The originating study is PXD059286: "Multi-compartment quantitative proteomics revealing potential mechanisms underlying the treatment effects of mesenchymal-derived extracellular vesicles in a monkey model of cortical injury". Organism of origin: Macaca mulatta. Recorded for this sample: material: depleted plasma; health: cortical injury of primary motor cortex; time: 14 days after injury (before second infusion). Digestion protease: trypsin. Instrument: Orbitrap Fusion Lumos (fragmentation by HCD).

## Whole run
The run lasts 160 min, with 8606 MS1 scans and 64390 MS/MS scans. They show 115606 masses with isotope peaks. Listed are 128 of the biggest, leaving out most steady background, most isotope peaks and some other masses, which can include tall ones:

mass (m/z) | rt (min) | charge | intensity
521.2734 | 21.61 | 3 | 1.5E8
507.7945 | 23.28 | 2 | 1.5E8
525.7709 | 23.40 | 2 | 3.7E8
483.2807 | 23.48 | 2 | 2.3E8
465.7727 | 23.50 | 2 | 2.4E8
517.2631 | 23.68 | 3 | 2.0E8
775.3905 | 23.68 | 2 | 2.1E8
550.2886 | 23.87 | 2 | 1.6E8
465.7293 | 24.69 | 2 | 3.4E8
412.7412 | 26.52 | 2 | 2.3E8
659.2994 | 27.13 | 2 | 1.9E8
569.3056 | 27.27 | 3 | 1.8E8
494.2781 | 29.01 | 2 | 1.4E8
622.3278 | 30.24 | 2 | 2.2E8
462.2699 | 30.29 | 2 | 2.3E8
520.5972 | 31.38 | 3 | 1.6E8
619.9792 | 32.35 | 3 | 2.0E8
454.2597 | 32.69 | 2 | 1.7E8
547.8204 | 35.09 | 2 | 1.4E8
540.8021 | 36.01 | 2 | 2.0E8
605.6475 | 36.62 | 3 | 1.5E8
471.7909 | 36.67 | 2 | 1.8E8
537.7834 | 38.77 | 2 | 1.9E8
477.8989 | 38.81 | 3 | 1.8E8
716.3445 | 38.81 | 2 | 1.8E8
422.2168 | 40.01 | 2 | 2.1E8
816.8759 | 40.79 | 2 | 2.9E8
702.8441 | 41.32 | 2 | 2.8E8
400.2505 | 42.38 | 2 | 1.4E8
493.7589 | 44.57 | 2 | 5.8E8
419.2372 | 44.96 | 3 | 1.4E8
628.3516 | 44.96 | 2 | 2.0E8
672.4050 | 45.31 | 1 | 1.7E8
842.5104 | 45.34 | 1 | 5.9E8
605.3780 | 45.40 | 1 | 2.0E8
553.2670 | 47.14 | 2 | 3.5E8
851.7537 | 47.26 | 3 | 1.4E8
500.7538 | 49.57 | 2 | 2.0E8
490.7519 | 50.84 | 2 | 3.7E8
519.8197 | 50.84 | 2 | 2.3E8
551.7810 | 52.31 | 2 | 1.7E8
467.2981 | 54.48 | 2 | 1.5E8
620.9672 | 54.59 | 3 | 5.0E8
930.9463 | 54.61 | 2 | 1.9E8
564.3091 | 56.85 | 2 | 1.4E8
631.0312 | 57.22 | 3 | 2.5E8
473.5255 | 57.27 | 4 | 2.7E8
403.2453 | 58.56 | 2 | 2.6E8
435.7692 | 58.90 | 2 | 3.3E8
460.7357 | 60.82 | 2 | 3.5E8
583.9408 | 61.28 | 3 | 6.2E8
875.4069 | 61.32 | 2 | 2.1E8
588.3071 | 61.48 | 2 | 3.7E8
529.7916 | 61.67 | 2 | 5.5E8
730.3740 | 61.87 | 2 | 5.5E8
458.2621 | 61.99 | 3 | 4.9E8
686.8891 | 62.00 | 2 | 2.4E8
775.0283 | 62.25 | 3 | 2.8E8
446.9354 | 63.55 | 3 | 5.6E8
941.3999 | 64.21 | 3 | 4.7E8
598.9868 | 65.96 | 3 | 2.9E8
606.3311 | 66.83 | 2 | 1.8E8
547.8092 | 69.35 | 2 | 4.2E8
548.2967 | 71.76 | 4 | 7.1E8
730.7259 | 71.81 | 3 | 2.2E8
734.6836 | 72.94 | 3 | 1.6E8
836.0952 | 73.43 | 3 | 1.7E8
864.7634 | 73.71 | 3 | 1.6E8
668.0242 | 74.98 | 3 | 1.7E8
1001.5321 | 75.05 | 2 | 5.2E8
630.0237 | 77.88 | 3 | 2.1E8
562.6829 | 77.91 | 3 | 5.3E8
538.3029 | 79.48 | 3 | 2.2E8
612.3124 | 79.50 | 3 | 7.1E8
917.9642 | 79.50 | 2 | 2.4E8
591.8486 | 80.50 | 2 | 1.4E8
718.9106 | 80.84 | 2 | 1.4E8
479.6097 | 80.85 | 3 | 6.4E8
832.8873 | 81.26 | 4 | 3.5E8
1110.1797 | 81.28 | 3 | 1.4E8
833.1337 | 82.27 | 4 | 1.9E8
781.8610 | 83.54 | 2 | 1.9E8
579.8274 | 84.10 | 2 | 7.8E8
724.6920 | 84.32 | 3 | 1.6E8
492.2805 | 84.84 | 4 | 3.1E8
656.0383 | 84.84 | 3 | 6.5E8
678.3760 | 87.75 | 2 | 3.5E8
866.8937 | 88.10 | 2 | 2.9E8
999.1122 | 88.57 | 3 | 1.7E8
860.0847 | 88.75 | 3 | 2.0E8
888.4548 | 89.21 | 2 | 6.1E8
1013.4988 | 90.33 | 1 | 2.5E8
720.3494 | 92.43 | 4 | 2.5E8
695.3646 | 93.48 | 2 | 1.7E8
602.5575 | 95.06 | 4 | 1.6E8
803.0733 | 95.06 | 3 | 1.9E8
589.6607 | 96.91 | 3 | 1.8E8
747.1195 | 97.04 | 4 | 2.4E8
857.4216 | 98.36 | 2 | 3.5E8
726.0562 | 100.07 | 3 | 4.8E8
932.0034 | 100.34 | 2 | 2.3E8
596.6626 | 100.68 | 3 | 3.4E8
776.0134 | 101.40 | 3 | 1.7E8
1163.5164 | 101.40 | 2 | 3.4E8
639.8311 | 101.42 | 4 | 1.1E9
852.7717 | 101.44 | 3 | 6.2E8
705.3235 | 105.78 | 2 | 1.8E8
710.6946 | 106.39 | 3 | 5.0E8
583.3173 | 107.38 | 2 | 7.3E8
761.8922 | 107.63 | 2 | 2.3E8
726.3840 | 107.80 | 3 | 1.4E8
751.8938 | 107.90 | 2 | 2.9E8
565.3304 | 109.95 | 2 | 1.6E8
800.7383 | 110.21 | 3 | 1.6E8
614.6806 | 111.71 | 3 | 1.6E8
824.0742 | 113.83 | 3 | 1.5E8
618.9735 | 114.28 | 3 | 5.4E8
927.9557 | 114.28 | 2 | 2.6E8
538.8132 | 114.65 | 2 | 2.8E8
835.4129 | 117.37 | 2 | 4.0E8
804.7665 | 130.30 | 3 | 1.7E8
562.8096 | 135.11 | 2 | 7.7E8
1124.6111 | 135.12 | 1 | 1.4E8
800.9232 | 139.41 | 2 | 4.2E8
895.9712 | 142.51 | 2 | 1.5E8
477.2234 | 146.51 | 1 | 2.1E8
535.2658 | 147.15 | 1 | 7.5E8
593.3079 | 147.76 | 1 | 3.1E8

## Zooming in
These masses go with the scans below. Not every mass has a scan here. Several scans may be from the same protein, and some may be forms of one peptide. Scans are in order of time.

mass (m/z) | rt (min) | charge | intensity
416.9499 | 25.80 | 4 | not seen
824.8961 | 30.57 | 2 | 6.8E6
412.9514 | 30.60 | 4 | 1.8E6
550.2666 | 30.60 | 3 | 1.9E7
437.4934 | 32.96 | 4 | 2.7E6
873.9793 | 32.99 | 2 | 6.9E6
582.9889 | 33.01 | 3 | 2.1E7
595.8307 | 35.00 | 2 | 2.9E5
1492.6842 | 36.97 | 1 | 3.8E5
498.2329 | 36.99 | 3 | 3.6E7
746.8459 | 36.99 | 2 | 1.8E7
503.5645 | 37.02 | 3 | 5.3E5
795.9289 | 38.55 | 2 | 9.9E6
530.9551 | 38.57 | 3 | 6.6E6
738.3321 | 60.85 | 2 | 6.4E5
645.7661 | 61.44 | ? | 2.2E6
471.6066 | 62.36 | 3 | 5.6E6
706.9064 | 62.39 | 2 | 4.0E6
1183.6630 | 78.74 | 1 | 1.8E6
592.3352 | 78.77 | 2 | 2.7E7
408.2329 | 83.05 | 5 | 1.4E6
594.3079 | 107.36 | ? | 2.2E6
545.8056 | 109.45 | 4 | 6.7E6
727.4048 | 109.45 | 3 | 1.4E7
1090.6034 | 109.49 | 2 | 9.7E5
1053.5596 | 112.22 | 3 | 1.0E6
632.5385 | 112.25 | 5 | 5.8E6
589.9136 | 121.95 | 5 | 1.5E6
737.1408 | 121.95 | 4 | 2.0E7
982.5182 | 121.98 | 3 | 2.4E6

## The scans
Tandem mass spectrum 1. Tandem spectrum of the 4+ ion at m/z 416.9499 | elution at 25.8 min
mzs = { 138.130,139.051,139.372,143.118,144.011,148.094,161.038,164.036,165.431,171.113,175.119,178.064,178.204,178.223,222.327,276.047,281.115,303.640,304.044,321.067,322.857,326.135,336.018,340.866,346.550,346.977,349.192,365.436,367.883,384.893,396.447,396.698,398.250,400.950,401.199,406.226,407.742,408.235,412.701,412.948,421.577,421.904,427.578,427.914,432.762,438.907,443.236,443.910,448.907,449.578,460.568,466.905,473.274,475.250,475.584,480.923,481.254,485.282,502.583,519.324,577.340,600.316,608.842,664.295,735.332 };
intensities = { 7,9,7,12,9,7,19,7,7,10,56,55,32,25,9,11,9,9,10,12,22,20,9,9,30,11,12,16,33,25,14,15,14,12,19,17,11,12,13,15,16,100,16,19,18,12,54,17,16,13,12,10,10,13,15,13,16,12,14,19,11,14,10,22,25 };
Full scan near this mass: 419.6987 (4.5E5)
What it could be:
- C(+57.02)C(+57.02)QDGVTRLPM(+15.99)RR [90%]
Interpreted peaks:
175.119: y1
473.274: y7^2
367.883: y9^3
608.842: y10^2
406.226: y10^3
448.907: y11^3
321.067: b2
600.316: y10-NH3^2
400.950: parent-CH4SO^4
412.701: parent-NH3^4
401.199: parent-CH4SO^4 iso1
412.948: parent-NH3^4 iso1

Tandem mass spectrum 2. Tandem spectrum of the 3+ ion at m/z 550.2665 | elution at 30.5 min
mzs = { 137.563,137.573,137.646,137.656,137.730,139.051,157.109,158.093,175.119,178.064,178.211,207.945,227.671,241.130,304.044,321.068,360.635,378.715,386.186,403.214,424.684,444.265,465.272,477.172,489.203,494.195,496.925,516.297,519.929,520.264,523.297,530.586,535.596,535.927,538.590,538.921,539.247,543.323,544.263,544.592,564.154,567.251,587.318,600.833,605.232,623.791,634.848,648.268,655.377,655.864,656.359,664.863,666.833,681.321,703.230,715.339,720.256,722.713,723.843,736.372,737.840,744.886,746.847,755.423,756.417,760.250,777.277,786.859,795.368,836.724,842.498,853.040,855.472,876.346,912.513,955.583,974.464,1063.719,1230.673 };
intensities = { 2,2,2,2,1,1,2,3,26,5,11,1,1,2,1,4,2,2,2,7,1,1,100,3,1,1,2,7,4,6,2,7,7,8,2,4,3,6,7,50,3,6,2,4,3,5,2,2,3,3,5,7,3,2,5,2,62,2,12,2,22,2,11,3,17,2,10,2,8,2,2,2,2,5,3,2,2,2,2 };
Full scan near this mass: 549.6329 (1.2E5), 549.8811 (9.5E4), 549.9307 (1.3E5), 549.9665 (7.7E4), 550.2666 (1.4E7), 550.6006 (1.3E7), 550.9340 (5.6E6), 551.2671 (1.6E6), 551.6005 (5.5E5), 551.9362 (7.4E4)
What it could be:
- RC(+57.02)C(+57.02)QDGVTRLPMR [99%]
Interpreted peaks:
175.119: y1
403.214: y3
516.297: y4
465.272: y8^2
666.833: y11^2
746.847: y12^2
477.172: b3
605.232: b4
720.256: b5
360.635: b5^2
777.277: b6
876.346: b7
489.203: b8^2
567.251: b9^2
623.791: b10^2
737.840: b12^2
157.109: y1-H2O
158.093: y1-NH3
386.186: y3-NH3
655.377: y5-NH3
756.417: y6-NH3
378.715: y6-NH3^2
912.513: y8-NH3
703.230: b5-NH3
760.250: b6-NH3
544.263: parent-H2O^3
544.592: parent-NH3^3
321.068: int. C(+57.02)C(+57.02)
564.154: int. C(+57.02)C(+57.02)QD

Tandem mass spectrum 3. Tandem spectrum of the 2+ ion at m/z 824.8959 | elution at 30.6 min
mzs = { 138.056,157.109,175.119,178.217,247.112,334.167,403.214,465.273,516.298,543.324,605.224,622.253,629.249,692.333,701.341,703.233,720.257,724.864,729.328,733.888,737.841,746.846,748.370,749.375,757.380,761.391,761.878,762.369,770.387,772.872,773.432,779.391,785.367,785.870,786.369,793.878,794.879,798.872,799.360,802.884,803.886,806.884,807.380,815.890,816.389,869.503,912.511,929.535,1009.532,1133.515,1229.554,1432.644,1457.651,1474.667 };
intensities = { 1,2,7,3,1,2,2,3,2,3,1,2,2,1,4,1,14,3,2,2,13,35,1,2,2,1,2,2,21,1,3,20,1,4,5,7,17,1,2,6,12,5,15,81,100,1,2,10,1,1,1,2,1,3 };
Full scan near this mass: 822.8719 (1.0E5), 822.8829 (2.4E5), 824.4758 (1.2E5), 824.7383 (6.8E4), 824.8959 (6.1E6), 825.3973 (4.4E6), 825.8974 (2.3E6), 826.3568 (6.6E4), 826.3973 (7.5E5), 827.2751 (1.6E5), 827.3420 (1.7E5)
The same neutral mass as scan 2, at another charge and at about the same time. Shared peaks include that scan's b4, b5, b12^2, y1, y3, y4, y8^2 and y12^2.
What it could be:
- RC(+57.02)C(+57.02)QDGVTRLPMR [99%]
Interpreted peaks:
175.119: y1
403.214: y3
516.298: y4
929.535: y8
465.273: y8^2
746.846: y12^2
605.224: b4
720.257: b5
1474.667: b12
737.841: b12^2
157.109: y1-H2O
912.511: y8-NH3
703.233: b5-NH3
1229.554: b10-NH3
1457.651: b12-NH3
729.328: b12-NH3^2
815.890: parent-H2O^2
816.389: parent-NH3^2

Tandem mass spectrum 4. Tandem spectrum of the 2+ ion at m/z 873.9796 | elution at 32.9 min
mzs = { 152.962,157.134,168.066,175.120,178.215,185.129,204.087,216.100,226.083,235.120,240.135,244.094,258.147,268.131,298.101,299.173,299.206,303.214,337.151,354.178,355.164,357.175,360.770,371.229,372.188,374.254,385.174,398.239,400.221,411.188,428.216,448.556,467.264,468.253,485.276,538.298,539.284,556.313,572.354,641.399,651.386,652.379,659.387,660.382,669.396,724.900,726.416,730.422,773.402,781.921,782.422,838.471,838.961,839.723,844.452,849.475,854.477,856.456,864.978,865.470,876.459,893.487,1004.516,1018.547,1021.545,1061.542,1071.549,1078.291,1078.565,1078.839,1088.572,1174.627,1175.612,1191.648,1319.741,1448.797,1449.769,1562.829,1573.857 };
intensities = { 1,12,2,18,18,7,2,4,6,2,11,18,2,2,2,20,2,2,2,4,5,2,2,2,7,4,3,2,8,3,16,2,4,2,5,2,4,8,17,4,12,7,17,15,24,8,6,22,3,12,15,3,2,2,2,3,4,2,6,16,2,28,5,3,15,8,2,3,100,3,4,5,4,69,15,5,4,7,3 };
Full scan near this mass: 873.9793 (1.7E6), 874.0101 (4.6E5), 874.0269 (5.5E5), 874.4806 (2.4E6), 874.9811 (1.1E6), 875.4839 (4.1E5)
What it could be:
- AINEKLGQYASPTAKR [99%]
Interpreted peaks:
175.120: y1
303.214: y2
374.254: y3
572.354: y5
659.387: y6
730.422: y7
893.487: y8
1021.545: y9
1078.565: y10
1191.648: y11
1319.741: y12
660.382: y12^2
1448.797: y13
724.900: y13^2
1562.829: y14
781.921: y14^2
838.471: y15^2
185.129: b2
299.173: b3
428.216: b4
556.313: b5
669.396: b6
726.416: b7
854.477: b8
1088.572: b10
1175.612: b11
876.459: y8-NH3
1004.516: y9-NH3
1061.542: y10-NH3
1174.627: y11-NH3
773.402: y14-NH3^2
411.188: b4-NH3
538.298: b5-H2O
539.284: b5-NH3
651.386: b6-H2O
652.379: b6-NH3
1071.549: b10-NH3
157.134: a2
400.221: a4
641.399: a6
864.978: parent-H2O^2
865.470: parent-NH3^2
216.100: int. NE-CO
226.083: int. NE-H2O
240.135: int. EK-H2O
244.094: int. NE
258.147: int. EK
299.206: int. KLG
354.178: int. NEK-H2O
371.229: int. EKL
372.188: int. NEK
398.239: int. PTAK
485.276: int. INEK
782.422: y14^2 iso1

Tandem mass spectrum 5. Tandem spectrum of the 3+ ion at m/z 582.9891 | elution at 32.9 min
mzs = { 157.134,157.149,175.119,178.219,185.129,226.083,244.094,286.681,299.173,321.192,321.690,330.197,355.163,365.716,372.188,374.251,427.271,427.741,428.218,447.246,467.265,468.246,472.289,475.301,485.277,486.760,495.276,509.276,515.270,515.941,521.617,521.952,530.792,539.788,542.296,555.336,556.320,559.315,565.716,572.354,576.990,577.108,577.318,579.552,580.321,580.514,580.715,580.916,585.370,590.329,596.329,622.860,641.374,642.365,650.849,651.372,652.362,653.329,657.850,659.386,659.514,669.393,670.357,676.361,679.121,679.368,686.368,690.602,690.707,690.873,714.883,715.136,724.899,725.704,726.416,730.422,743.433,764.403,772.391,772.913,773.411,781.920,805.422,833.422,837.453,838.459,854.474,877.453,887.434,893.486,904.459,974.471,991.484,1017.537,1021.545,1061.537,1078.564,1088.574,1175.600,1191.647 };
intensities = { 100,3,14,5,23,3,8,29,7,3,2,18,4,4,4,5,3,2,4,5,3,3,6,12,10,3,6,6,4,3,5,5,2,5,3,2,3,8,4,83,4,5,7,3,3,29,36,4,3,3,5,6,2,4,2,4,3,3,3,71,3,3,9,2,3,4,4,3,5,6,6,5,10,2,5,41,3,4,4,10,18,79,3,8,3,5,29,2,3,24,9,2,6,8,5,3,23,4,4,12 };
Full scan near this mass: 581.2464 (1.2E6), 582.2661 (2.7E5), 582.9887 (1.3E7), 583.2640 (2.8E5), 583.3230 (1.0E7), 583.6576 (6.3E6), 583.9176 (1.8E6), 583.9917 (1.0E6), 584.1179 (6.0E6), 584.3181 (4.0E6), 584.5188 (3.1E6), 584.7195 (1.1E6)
The same neutral mass as scan 4, in a different charge state and at about the same time. Shared peaks include scan 4's y7, y8, y9, y10, y11, y13^2, y14^2 and y15^2.
What it could be:
- AINEKLGQYASPTAKR [99%]
Interpreted peaks:
175.119: y1
374.251: y3
475.301: y4
572.354: y5
286.681: y5^2
659.386: y6
330.197: y6^2
730.422: y7
365.716: y7^2
893.486: y8
447.246: y8^2
1021.545: y9
1078.564: y10
539.788: y10^2
1191.647: y11
596.329: y11^2
724.899: y13^2
781.920: y14^2
521.617: y14^3
838.459: y15^2
559.315: y15^3
185.129: b2
299.173: b3
428.218: b4
669.393: b6
726.416: b7
854.474: b8
427.741: b8^2
1017.537: b9
509.276: b9^2
1088.574: b10
1175.600: b11
641.374: y6-H2O
642.365: y6-NH3
321.192: y6-H2O^2
1061.537: y10-NH3
772.913: y14-H2O^2
773.411: y14-NH3^2
652.362: b6-NH3
837.453: b8-NH3
157.134: a2
576.990: parent-H2O^3
577.318: parent-NH3^3
226.083: int. NE-H2O
244.094: int. NE
372.188: int. NEK
427.271: int. KLGQ
485.277: int. INEK
521.952: y14^3 iso1

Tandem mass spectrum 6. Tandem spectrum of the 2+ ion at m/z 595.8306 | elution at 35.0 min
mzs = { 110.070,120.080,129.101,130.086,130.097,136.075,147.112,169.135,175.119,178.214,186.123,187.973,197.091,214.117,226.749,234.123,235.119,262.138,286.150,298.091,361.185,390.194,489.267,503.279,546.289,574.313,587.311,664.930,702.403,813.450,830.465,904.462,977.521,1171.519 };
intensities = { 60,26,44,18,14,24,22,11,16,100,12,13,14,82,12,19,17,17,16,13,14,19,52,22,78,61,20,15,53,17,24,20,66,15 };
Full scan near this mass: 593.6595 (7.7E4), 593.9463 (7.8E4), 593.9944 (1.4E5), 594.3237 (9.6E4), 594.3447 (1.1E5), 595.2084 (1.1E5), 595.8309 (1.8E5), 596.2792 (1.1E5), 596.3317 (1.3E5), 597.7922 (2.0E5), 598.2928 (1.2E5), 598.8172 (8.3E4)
What it could be:
- VNFQKAINEK [99%]
Interpreted peaks:
147.112: y1
390.194: y3
503.279: y4
574.313: y5
702.403: y6
830.465: y7
977.521: y8
489.267: y8^2
546.289: y9^2
214.117: b2
361.185: b3
129.101: y1-H2O
130.086: y1-NH3
813.450: y7-NH3
197.091: b2-NH3
186.123: a2
587.311: parent-NH3^2
120.080: imm F

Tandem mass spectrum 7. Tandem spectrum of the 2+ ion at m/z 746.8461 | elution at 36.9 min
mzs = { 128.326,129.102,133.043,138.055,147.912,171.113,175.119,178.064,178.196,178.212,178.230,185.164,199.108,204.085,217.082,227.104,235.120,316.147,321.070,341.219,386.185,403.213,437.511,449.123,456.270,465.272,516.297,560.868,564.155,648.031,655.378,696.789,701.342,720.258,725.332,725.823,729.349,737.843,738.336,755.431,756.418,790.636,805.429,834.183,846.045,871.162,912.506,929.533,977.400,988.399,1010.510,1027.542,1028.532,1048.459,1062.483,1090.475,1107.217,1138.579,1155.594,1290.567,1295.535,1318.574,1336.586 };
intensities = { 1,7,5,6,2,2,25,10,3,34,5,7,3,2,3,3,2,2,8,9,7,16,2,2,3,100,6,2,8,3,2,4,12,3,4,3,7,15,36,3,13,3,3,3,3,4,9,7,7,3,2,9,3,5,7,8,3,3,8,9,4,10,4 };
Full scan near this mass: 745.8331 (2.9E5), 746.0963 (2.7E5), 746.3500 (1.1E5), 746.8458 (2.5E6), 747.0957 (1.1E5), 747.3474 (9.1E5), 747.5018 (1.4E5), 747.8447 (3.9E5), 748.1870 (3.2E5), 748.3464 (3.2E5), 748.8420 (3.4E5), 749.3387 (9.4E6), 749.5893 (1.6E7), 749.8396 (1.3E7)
Relative to scan 3, the neutral mass is about 156.10 Da lighter. The peaks in common include scan 3's y1, y3, y4, y8 and y8^2. Shifted by that mass: scan 3's b4 to 449.123 (b3 here), b5 to 564.155 (b4 here), b12 to 1318.574 (b11 here).
What it could be:
- C(+57.02)C(+57.02)QDGVTRLPMR [99%]
Interpreted peaks:
175.119: y1
403.213: y3
516.297: y4
929.533: y8
465.272: y8^2
321.070: b2
449.123: b3
564.155: b4
977.400: b8
1090.475: b9
1318.574: b11
386.185: y3-NH3
655.378: y5-NH3
755.431: y6-H2O
756.418: y6-NH3
912.506: y8-NH3
456.270: y8-H2O^2
1027.542: y9-NH3
1155.594: y10-NH3
133.043: a1
1062.483: a9
737.843: parent-H2O^2
738.336: parent-NH3^2

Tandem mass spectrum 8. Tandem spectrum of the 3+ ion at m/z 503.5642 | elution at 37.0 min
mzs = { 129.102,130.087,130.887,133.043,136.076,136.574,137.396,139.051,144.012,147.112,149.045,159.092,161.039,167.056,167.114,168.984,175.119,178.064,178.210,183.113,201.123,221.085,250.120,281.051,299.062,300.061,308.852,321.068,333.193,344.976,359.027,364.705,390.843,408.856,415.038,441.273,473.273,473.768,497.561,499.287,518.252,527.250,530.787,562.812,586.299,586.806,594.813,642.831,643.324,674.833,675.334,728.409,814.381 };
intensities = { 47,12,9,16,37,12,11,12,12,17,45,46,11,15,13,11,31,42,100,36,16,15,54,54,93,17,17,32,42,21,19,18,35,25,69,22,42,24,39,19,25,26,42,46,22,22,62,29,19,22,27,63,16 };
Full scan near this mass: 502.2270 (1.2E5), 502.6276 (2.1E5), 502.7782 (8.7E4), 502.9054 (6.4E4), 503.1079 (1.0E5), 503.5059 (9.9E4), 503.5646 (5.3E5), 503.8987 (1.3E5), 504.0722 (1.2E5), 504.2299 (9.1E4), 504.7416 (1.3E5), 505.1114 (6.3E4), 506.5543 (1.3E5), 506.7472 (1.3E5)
Against scan 7, the neutral mass is about 15.99 Da heavier. The peaks in common include that scan's b2 and y1. Moved by the same mass, divided by the ion's charge: scan 7's y8^2 to 473.273.
What it could be:
- C(+57.02)C(+57.02)QDGVTRLPM(+15.99)R [90%]
Interpreted peaks:
175.119: y1
473.273: y8^2
530.787: y9^2
594.813: y10^2
674.833: y11^2
321.068: b2
441.273: y8-CH4SO^2
562.812: y10-CH4SO^2
586.299: y10-NH3^2
642.831: y11-CH4SO^2
133.043: a1
497.561: parent-H2O^3
586.806: y10-NH3^2 iso1
675.334: y11^2 iso1

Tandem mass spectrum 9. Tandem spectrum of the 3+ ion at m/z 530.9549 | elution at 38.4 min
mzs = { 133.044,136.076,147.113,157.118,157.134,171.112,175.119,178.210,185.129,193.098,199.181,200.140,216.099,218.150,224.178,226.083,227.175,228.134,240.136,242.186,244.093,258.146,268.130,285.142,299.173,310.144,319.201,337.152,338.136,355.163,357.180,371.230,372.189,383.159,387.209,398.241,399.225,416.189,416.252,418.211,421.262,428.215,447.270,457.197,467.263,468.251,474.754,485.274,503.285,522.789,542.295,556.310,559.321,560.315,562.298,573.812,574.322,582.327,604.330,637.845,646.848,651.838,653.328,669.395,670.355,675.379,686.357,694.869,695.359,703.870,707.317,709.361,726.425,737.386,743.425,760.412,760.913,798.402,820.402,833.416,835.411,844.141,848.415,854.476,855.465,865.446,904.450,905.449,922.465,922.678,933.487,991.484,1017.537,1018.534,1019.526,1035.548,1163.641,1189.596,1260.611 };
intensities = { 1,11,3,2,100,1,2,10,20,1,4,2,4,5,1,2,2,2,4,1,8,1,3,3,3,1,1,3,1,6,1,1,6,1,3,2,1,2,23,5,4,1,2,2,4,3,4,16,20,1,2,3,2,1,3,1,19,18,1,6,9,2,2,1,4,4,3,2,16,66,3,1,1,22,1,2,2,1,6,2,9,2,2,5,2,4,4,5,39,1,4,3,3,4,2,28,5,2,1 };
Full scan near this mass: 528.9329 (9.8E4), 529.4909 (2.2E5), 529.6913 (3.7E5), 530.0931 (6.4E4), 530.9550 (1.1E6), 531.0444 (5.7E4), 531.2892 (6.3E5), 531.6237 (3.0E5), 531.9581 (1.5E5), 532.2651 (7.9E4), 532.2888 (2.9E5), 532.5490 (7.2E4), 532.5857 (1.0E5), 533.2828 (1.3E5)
Compared with scan 4, this peptide measures about 156.10 Da lighter. Recurring here: that scan's b2, b3, b4, b5, b6 and b8. Moved by the same mass: that scan's y2 to 147.113 (y1 here), y3 to 218.150 (y2 here), y5 to 416.252 (y4 here), y6 to 503.285 (y5 here), y7 to 574.322 (y6 here).
What it could be:
- AINEKLGQYASPTAK [99%]
Interpreted peaks:
147.113: y1
218.150: y2
319.201: y3
416.252: y4
503.285: y5
574.322: y6
737.386: y7
865.446: y8
922.465: y9
1035.548: y10
1163.641: y11
582.327: y11^2
646.848: y12^2
703.870: y13^2
760.412: y14^2
185.129: b2
299.173: b3
428.215: b4
556.310: b5
669.395: b6
854.476: b8
1017.537: b9
200.140: y2-H2O
398.241: y4-H2O
399.225: y4-NH3
485.274: y5-H2O
848.415: y8-NH3
904.450: y9-H2O
573.812: y11-NH3^2
637.845: y12-H2O^2
694.869: y13-H2O^2
695.359: y13-NH3^2
157.134: a2
171.112: int. LG
216.099: int. NE-CO
226.083: int. NE-H2O
228.134: int. IN
240.136: int. EK-H2O
242.186: int. KL
244.093: int. NE
258.146: int. EK
357.180: int. INE
371.230: int. EKL
372.189: int. NEK
136.076: imm Y
760.913: y14^2 iso1
1018.534: b9 iso1

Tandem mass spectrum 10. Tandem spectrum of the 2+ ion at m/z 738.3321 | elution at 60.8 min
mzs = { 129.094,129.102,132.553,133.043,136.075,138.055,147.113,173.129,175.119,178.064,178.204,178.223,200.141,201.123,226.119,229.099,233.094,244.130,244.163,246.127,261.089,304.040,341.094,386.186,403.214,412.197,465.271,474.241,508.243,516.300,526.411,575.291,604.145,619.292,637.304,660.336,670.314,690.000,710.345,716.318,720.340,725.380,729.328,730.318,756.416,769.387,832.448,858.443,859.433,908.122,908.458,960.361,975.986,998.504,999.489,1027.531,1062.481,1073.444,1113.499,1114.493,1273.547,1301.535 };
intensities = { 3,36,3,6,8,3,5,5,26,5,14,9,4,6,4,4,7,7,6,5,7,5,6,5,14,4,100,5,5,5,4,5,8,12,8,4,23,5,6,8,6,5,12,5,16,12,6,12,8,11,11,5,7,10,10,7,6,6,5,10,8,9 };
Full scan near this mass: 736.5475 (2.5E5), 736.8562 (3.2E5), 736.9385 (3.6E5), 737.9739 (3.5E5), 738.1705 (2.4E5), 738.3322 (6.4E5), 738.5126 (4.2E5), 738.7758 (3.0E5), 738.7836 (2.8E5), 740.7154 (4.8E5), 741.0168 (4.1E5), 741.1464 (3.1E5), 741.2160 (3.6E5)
Compared with scan 7, this peptide measures about 17.03 Da lighter. The peaks in common include scan 7's y1, y3, y4 and y8^2. Shifted by that mass: scan 7's b2 to 304.040, b8 to 960.361, b9 to 1073.444, b11 to 1301.535.
What it could be:
- C(+39.99)C(+57.02)QDGVTRLPMR [90%]
Interpreted peaks:
175.119: y1
403.214: y3
516.300: y4
465.271: y8^2
304.040: b2
604.145: b5
960.361: b8
1073.444: b9
1301.535: b11
386.186: y3-NH3
756.416: y6-NH3
1027.531: y9-NH3
1273.547: a11
729.328: parent-H2O^2
133.043: imm C(cam)

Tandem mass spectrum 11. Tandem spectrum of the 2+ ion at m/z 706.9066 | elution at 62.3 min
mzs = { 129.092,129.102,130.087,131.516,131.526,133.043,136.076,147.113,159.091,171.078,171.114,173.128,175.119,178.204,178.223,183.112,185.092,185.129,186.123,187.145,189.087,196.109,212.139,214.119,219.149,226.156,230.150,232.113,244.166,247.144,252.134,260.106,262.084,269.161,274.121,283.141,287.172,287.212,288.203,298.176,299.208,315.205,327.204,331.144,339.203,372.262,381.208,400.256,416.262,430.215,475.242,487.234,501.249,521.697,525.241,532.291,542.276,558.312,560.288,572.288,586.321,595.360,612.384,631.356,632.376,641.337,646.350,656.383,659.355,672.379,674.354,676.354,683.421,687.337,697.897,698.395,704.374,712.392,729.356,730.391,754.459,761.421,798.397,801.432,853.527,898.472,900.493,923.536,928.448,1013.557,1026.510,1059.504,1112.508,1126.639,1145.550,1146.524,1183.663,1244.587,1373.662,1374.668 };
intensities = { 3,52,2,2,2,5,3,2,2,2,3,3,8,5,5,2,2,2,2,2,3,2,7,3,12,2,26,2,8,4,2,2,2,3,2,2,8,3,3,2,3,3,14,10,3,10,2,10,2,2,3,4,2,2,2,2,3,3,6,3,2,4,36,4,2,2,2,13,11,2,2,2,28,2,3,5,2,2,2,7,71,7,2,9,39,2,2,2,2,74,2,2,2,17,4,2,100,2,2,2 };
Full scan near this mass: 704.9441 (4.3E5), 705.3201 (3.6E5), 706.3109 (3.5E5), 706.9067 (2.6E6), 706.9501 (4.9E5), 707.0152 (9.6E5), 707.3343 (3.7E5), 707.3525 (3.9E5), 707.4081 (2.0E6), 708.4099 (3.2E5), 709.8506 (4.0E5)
What it could be:
- TKGLC(+57.02)VAAPVQLR [99%]
Interpreted peaks:
175.119: y1
288.203: y2
416.262: y3
612.384: y5
683.421: y6
754.459: y7
853.527: y8
1013.557: y9
1126.639: y10
1183.663: y11
656.383: y12^2
230.150: b2
287.172: b3
400.256: b4
560.288: b5
659.355: b6
730.391: b7
801.432: b8
595.360: y5-NH3
212.139: b2-H2O
269.161: b3-H2O
542.276: b5-H2O
372.262: a4
532.291: a5
631.356: a6
697.897: parent-H2O^2
698.395: parent-NH3^2
171.114: int. GL
186.123: int. KG
232.113: int. C(+57.02)V-CO
260.106: int. C(+57.02)V
274.121: int. LC(+57.02)
299.208: int. KGL
331.144: int. GLC(+57.02)
339.203: int. VAAP
430.215: int. GLC(+57.02)V
133.043: imm C(cam)

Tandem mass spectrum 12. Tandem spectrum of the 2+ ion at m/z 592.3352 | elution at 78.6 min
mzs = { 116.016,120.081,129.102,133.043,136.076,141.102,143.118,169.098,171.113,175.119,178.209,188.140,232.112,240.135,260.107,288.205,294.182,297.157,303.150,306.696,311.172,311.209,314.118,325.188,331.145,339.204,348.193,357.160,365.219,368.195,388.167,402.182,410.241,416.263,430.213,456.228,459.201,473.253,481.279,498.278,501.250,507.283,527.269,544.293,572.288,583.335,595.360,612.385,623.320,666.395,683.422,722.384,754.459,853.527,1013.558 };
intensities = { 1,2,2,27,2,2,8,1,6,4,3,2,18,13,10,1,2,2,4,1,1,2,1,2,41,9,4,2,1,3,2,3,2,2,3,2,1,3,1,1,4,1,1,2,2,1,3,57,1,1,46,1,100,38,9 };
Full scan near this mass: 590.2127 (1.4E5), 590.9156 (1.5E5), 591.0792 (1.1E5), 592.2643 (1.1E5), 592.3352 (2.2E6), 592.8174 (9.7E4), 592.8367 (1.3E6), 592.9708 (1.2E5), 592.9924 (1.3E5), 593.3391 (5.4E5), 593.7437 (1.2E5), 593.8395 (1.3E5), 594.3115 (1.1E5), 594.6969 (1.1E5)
Against scan 11, the neutral mass is about 229.14 Da lighter. Shared peaks include scan 11's y1, y2, y3, y5, y6, y7, y8 and y9. Shifted by that mass: that scan's b4 to 171.113 (b2 here), b5 to 331.145 (b3 here), b6 to 430.213 (b4 here), b7 to 501.250 (b5 here), b8 to 572.288 (b6 here).
What it could be:
- GLC(+57.02)VAAPVQLR [99%]
Interpreted peaks:
175.119: y1
288.205: y2
416.263: y3
612.385: y5
306.696: y5^2
683.422: y6
754.459: y7
853.527: y8
1013.558: y9
507.283: y9^2
171.113: b2
331.145: b3
430.213: b4
501.250: b5
572.288: b6
595.360: y5-NH3
666.395: y6-NH3
143.118: a2
303.150: a3
473.253: a5
544.293: a6
583.335: parent-H2O^2
141.102: int. AP-CO
169.098: int. AP
232.112: int. C(+57.02)V-CO
240.135: int. AAP
260.107: int. C(+57.02)V
325.188: int. PVQ
339.204: int. VAAP
402.182: int. C(+57.02)VAA
133.043: imm C(cam)

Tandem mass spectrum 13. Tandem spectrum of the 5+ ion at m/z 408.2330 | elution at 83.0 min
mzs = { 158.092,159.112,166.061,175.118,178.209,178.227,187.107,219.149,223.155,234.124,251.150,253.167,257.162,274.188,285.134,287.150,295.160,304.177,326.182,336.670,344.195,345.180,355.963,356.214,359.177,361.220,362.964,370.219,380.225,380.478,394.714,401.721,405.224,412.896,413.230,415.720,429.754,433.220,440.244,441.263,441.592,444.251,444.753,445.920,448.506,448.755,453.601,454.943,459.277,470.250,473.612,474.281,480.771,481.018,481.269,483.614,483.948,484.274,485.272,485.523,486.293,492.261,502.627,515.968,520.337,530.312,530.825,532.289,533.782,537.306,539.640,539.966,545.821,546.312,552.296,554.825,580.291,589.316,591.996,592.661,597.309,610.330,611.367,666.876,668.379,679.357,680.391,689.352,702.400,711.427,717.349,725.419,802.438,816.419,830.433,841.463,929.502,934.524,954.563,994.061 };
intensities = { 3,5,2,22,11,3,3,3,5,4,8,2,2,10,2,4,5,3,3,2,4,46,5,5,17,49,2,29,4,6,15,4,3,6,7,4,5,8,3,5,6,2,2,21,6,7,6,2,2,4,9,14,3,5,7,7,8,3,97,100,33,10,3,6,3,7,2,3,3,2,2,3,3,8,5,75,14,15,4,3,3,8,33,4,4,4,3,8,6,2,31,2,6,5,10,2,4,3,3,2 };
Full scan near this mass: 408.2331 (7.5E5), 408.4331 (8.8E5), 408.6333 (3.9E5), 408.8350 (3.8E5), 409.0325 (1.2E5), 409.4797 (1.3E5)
What it could be:
- VFREFHLHLRLPMSVR [99%]
Interpreted peaks:
175.118: y1
274.188: y2
361.220: y3
492.261: y4
589.316: y5
295.160: y5^2
702.400: y6
429.754: y7^2
486.293: y8^2
554.825: y9^2
370.219: y9^3
611.367: y10^2
453.601: y11^3
502.627: y12^3
532.289: b4
679.357: b5
816.419: b6
929.502: b7
533.782: b8^2
668.379: b10^2
445.920: b10^3
483.614: b11^3
515.968: b12^3
158.092: y1-NH3
257.162: y2-NH3
344.195: y3-NH3
954.563: y8-NH3
545.821: y9-H2O^2
546.312: y9-NH3^2
219.149: a2
433.220: int. FRE
520.337: int. LHLR
580.291: int. FREF
483.948: b11^3 iso1

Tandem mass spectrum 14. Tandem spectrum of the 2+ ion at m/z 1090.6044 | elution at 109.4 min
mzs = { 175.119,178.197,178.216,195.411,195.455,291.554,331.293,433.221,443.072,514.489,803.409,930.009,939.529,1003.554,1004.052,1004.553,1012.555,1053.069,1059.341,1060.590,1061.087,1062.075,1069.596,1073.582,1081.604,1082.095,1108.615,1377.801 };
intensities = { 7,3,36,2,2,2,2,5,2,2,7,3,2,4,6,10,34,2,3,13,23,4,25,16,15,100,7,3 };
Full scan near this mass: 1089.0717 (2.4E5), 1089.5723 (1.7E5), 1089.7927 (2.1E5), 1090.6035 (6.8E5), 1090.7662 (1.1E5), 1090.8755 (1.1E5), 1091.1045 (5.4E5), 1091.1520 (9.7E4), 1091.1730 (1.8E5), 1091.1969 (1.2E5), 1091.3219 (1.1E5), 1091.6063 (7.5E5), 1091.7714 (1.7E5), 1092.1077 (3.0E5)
What it could be:
- RFEQLELRPVLYNYLAR [90%]
Interpreted peaks:
175.119: y1
1108.615: y9
1377.801: y11
1012.555: y16^2
433.221: b3
803.409: b6
1003.554: b16^2
930.009: y15-H2O^2
1004.052: y16-NH3^2
1081.604: parent-H2O^2
1082.095: parent-NH3^2
1004.553: y16-NH3^2 iso1

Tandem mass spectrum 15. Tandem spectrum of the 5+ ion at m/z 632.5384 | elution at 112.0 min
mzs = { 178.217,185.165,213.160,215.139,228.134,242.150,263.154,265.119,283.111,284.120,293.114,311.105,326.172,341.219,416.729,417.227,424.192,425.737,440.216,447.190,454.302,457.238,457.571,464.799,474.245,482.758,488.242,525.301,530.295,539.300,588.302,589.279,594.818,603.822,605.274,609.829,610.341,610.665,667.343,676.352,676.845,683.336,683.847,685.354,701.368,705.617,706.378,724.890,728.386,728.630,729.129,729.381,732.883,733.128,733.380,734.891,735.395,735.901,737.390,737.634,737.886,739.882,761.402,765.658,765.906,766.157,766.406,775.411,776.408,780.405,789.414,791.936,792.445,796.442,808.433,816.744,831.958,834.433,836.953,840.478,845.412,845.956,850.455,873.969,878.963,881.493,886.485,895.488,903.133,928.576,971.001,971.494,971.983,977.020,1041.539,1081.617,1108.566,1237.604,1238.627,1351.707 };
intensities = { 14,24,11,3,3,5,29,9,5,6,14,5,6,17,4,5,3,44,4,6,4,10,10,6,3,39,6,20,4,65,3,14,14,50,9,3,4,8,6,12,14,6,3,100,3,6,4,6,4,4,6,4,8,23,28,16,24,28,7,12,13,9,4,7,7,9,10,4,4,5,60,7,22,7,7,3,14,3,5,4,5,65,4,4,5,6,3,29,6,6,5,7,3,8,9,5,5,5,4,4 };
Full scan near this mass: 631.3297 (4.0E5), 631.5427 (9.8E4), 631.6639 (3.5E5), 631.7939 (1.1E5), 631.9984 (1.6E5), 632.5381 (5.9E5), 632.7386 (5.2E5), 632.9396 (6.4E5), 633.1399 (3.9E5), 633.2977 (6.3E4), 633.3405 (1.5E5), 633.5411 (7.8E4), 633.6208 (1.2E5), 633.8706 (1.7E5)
What it could be:
- VLQIEKEGAIHTEELVYELNPLDHRGR [99%]
Interpreted peaks:
525.301: y4
263.154: y4^2
425.737: y7^2
482.758: y8^2
539.300: y9^2
603.822: y10^2
685.354: y11^2
457.238: y11^3
734.891: y12^2
971.001: y16^2
816.744: y21^3
213.160: b2
341.219: b3
454.302: b4
840.478: b7
1081.617: b10
724.890: b13^2
789.414: b14^2
845.956: b15^2
895.488: b16^2
977.020: b17^2
1041.539: b18^2
735.395: y6-H2O
416.729: y7-H2O^2
417.227: y7-NH3^2
474.245: y8-NH3^2
530.295: y9-H2O^2
594.818: y10-H2O^2
676.352: y11-H2O^2
676.845: y11-NH3^2
780.405: b14-H2O^2
836.953: b15-H2O^2
886.485: b16-H2O^2
185.165: a2
228.134: int. LN
242.150: int. LQ
265.119: int. YE-CO
293.114: int. YE
326.172: int. PLD
440.216: int. NPLD
457.571: y11^3 iso1

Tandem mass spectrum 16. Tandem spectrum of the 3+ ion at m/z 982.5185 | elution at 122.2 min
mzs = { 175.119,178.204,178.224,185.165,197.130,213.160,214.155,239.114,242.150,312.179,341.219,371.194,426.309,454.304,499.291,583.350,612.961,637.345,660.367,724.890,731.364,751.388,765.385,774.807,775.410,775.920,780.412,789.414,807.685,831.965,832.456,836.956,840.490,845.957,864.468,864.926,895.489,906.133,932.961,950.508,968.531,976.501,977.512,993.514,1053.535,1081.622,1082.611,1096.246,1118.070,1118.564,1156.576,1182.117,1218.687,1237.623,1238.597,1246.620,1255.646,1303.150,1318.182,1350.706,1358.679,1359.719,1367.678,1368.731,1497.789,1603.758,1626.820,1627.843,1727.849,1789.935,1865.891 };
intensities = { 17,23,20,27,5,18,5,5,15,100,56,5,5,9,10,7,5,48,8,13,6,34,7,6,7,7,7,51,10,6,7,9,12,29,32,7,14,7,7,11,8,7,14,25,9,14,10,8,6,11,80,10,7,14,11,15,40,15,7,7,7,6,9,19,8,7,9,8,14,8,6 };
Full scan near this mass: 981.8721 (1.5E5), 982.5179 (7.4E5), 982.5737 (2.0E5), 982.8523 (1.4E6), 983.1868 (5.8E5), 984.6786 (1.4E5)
Against scan 15, the neutral mass is about 213.12 Da lighter. Shared peaks include scan 15's b3, b4, b7, b10, b13^2, b14^2, b15^2 and b16^2. Shifted by that mass: that scan's y4 to 312.179 (y2 here).
What it could be:
- VLQIEKEGAIHTEELVYELNPLDHR [99%]
Interpreted peaks:
175.119: y1
312.179: y2
637.345: y5
751.388: y6
864.468: y7
993.514: y8
1156.576: y9
1255.646: y10
1368.731: y11
1497.789: y12
1626.820: y13
1727.849: y14
932.961: y15^2
1053.535: y18^2
1118.070: y19^2
1182.117: y20^2
1246.620: y21^2
213.160: b2
341.219: b3
454.304: b4
583.350: b5
840.490: b7
968.531: b9
1081.622: b10
1218.687: b11
660.367: b12^2
724.890: b13^2
789.414: b14^2
845.957: b15^2
895.489: b16^2
1237.623: y10-H2O
1350.706: y11-H2O
1358.679: y23-NH3^2
780.412: b14-H2O^2
836.956: b15-H2O^2
185.165: a2
426.309: a4
214.155: int. LQ-CO
239.114: int. HT
242.150: int. LQ
371.194: int. QIE
499.291: int. QIEK
1118.564: y19^2 iso1

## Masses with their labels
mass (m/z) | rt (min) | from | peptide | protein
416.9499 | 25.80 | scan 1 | C(+57.02)C(+57.02)QDGVTRLPM(+15.99)RR | C4B
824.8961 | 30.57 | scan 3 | RC(+57.02)C(+57.02)QDGVTRLPMR | C4B
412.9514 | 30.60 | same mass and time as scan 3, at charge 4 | RC(+57.02)C(+57.02)QDGVTRLPMR | C4B
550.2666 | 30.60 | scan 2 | RC(+57.02)C(+57.02)QDGVTRLPMR | C4B
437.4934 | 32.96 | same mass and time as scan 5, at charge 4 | AINEKLGQYASPTAKR | C4B
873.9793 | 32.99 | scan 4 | AINEKLGQYASPTAKR | C4B
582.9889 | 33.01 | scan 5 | AINEKLGQYASPTAKR | C4B
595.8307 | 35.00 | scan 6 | VNFQKAINEK | C4B
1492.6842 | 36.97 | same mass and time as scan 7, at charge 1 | C(+57.02)C(+57.02)QDGVTRLPMR | C4B
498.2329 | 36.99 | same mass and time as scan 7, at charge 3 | C(+57.02)C(+57.02)QDGVTRLPMR | C4B
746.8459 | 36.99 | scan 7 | C(+57.02)C(+57.02)QDGVTRLPMR | C4B
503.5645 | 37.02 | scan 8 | C(+57.02)C(+57.02)QDGVTRLPM(+15.99)R | C4B
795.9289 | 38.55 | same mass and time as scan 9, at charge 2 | AINEKLGQYASPTAK | C4B
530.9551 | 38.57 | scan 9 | AINEKLGQYASPTAK | C4B
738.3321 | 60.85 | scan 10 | C(+39.99)C(+57.02)QDGVTRLPMR | C4B
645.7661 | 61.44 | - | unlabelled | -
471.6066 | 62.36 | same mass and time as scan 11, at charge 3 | TKGLC(+57.02)VAAPVQLR | C4B
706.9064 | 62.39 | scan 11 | TKGLC(+57.02)VAAPVQLR | C4B
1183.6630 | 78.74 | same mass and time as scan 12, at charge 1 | GLC(+57.02)VAAPVQLR | C4B
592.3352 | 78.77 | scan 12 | GLC(+57.02)VAAPVQLR | C4B
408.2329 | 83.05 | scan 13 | VFREFHLHLRLPMSVR | C4B
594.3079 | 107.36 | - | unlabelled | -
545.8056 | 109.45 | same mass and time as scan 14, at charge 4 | RFEQLELRPVLYNYLAR | C4B
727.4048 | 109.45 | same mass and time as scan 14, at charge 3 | RFEQLELRPVLYNYLAR | C4B
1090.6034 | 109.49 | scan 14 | RFEQLELRPVLYNYLAR | C4B
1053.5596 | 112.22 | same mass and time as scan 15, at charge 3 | VLQIEKEGAIHTEELVYELNPLDHRGR | C4B
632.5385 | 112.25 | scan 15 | VLQIEKEGAIHTEELVYELNPLDHRGR | C4B
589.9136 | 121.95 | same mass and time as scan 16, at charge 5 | VLQIEKEGAIHTEELVYELNPLDHR | C4B
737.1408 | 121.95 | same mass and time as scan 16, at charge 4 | VLQIEKEGAIHTEELVYELNPLDHR | C4B
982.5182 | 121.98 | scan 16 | VLQIEKEGAIHTEELVYELNPLDHR | C4B

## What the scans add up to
- Scans 1, 2, 3, 4, 5, 6, 7, 8, 9, 10, 11, 12, 13, 14, 15 and 16: 12 peptides of Complement C4-B preproprotein (C4B, H9YW54). These scans cover residues 681-714, 816-861 and 930-956 of its 1744 residues.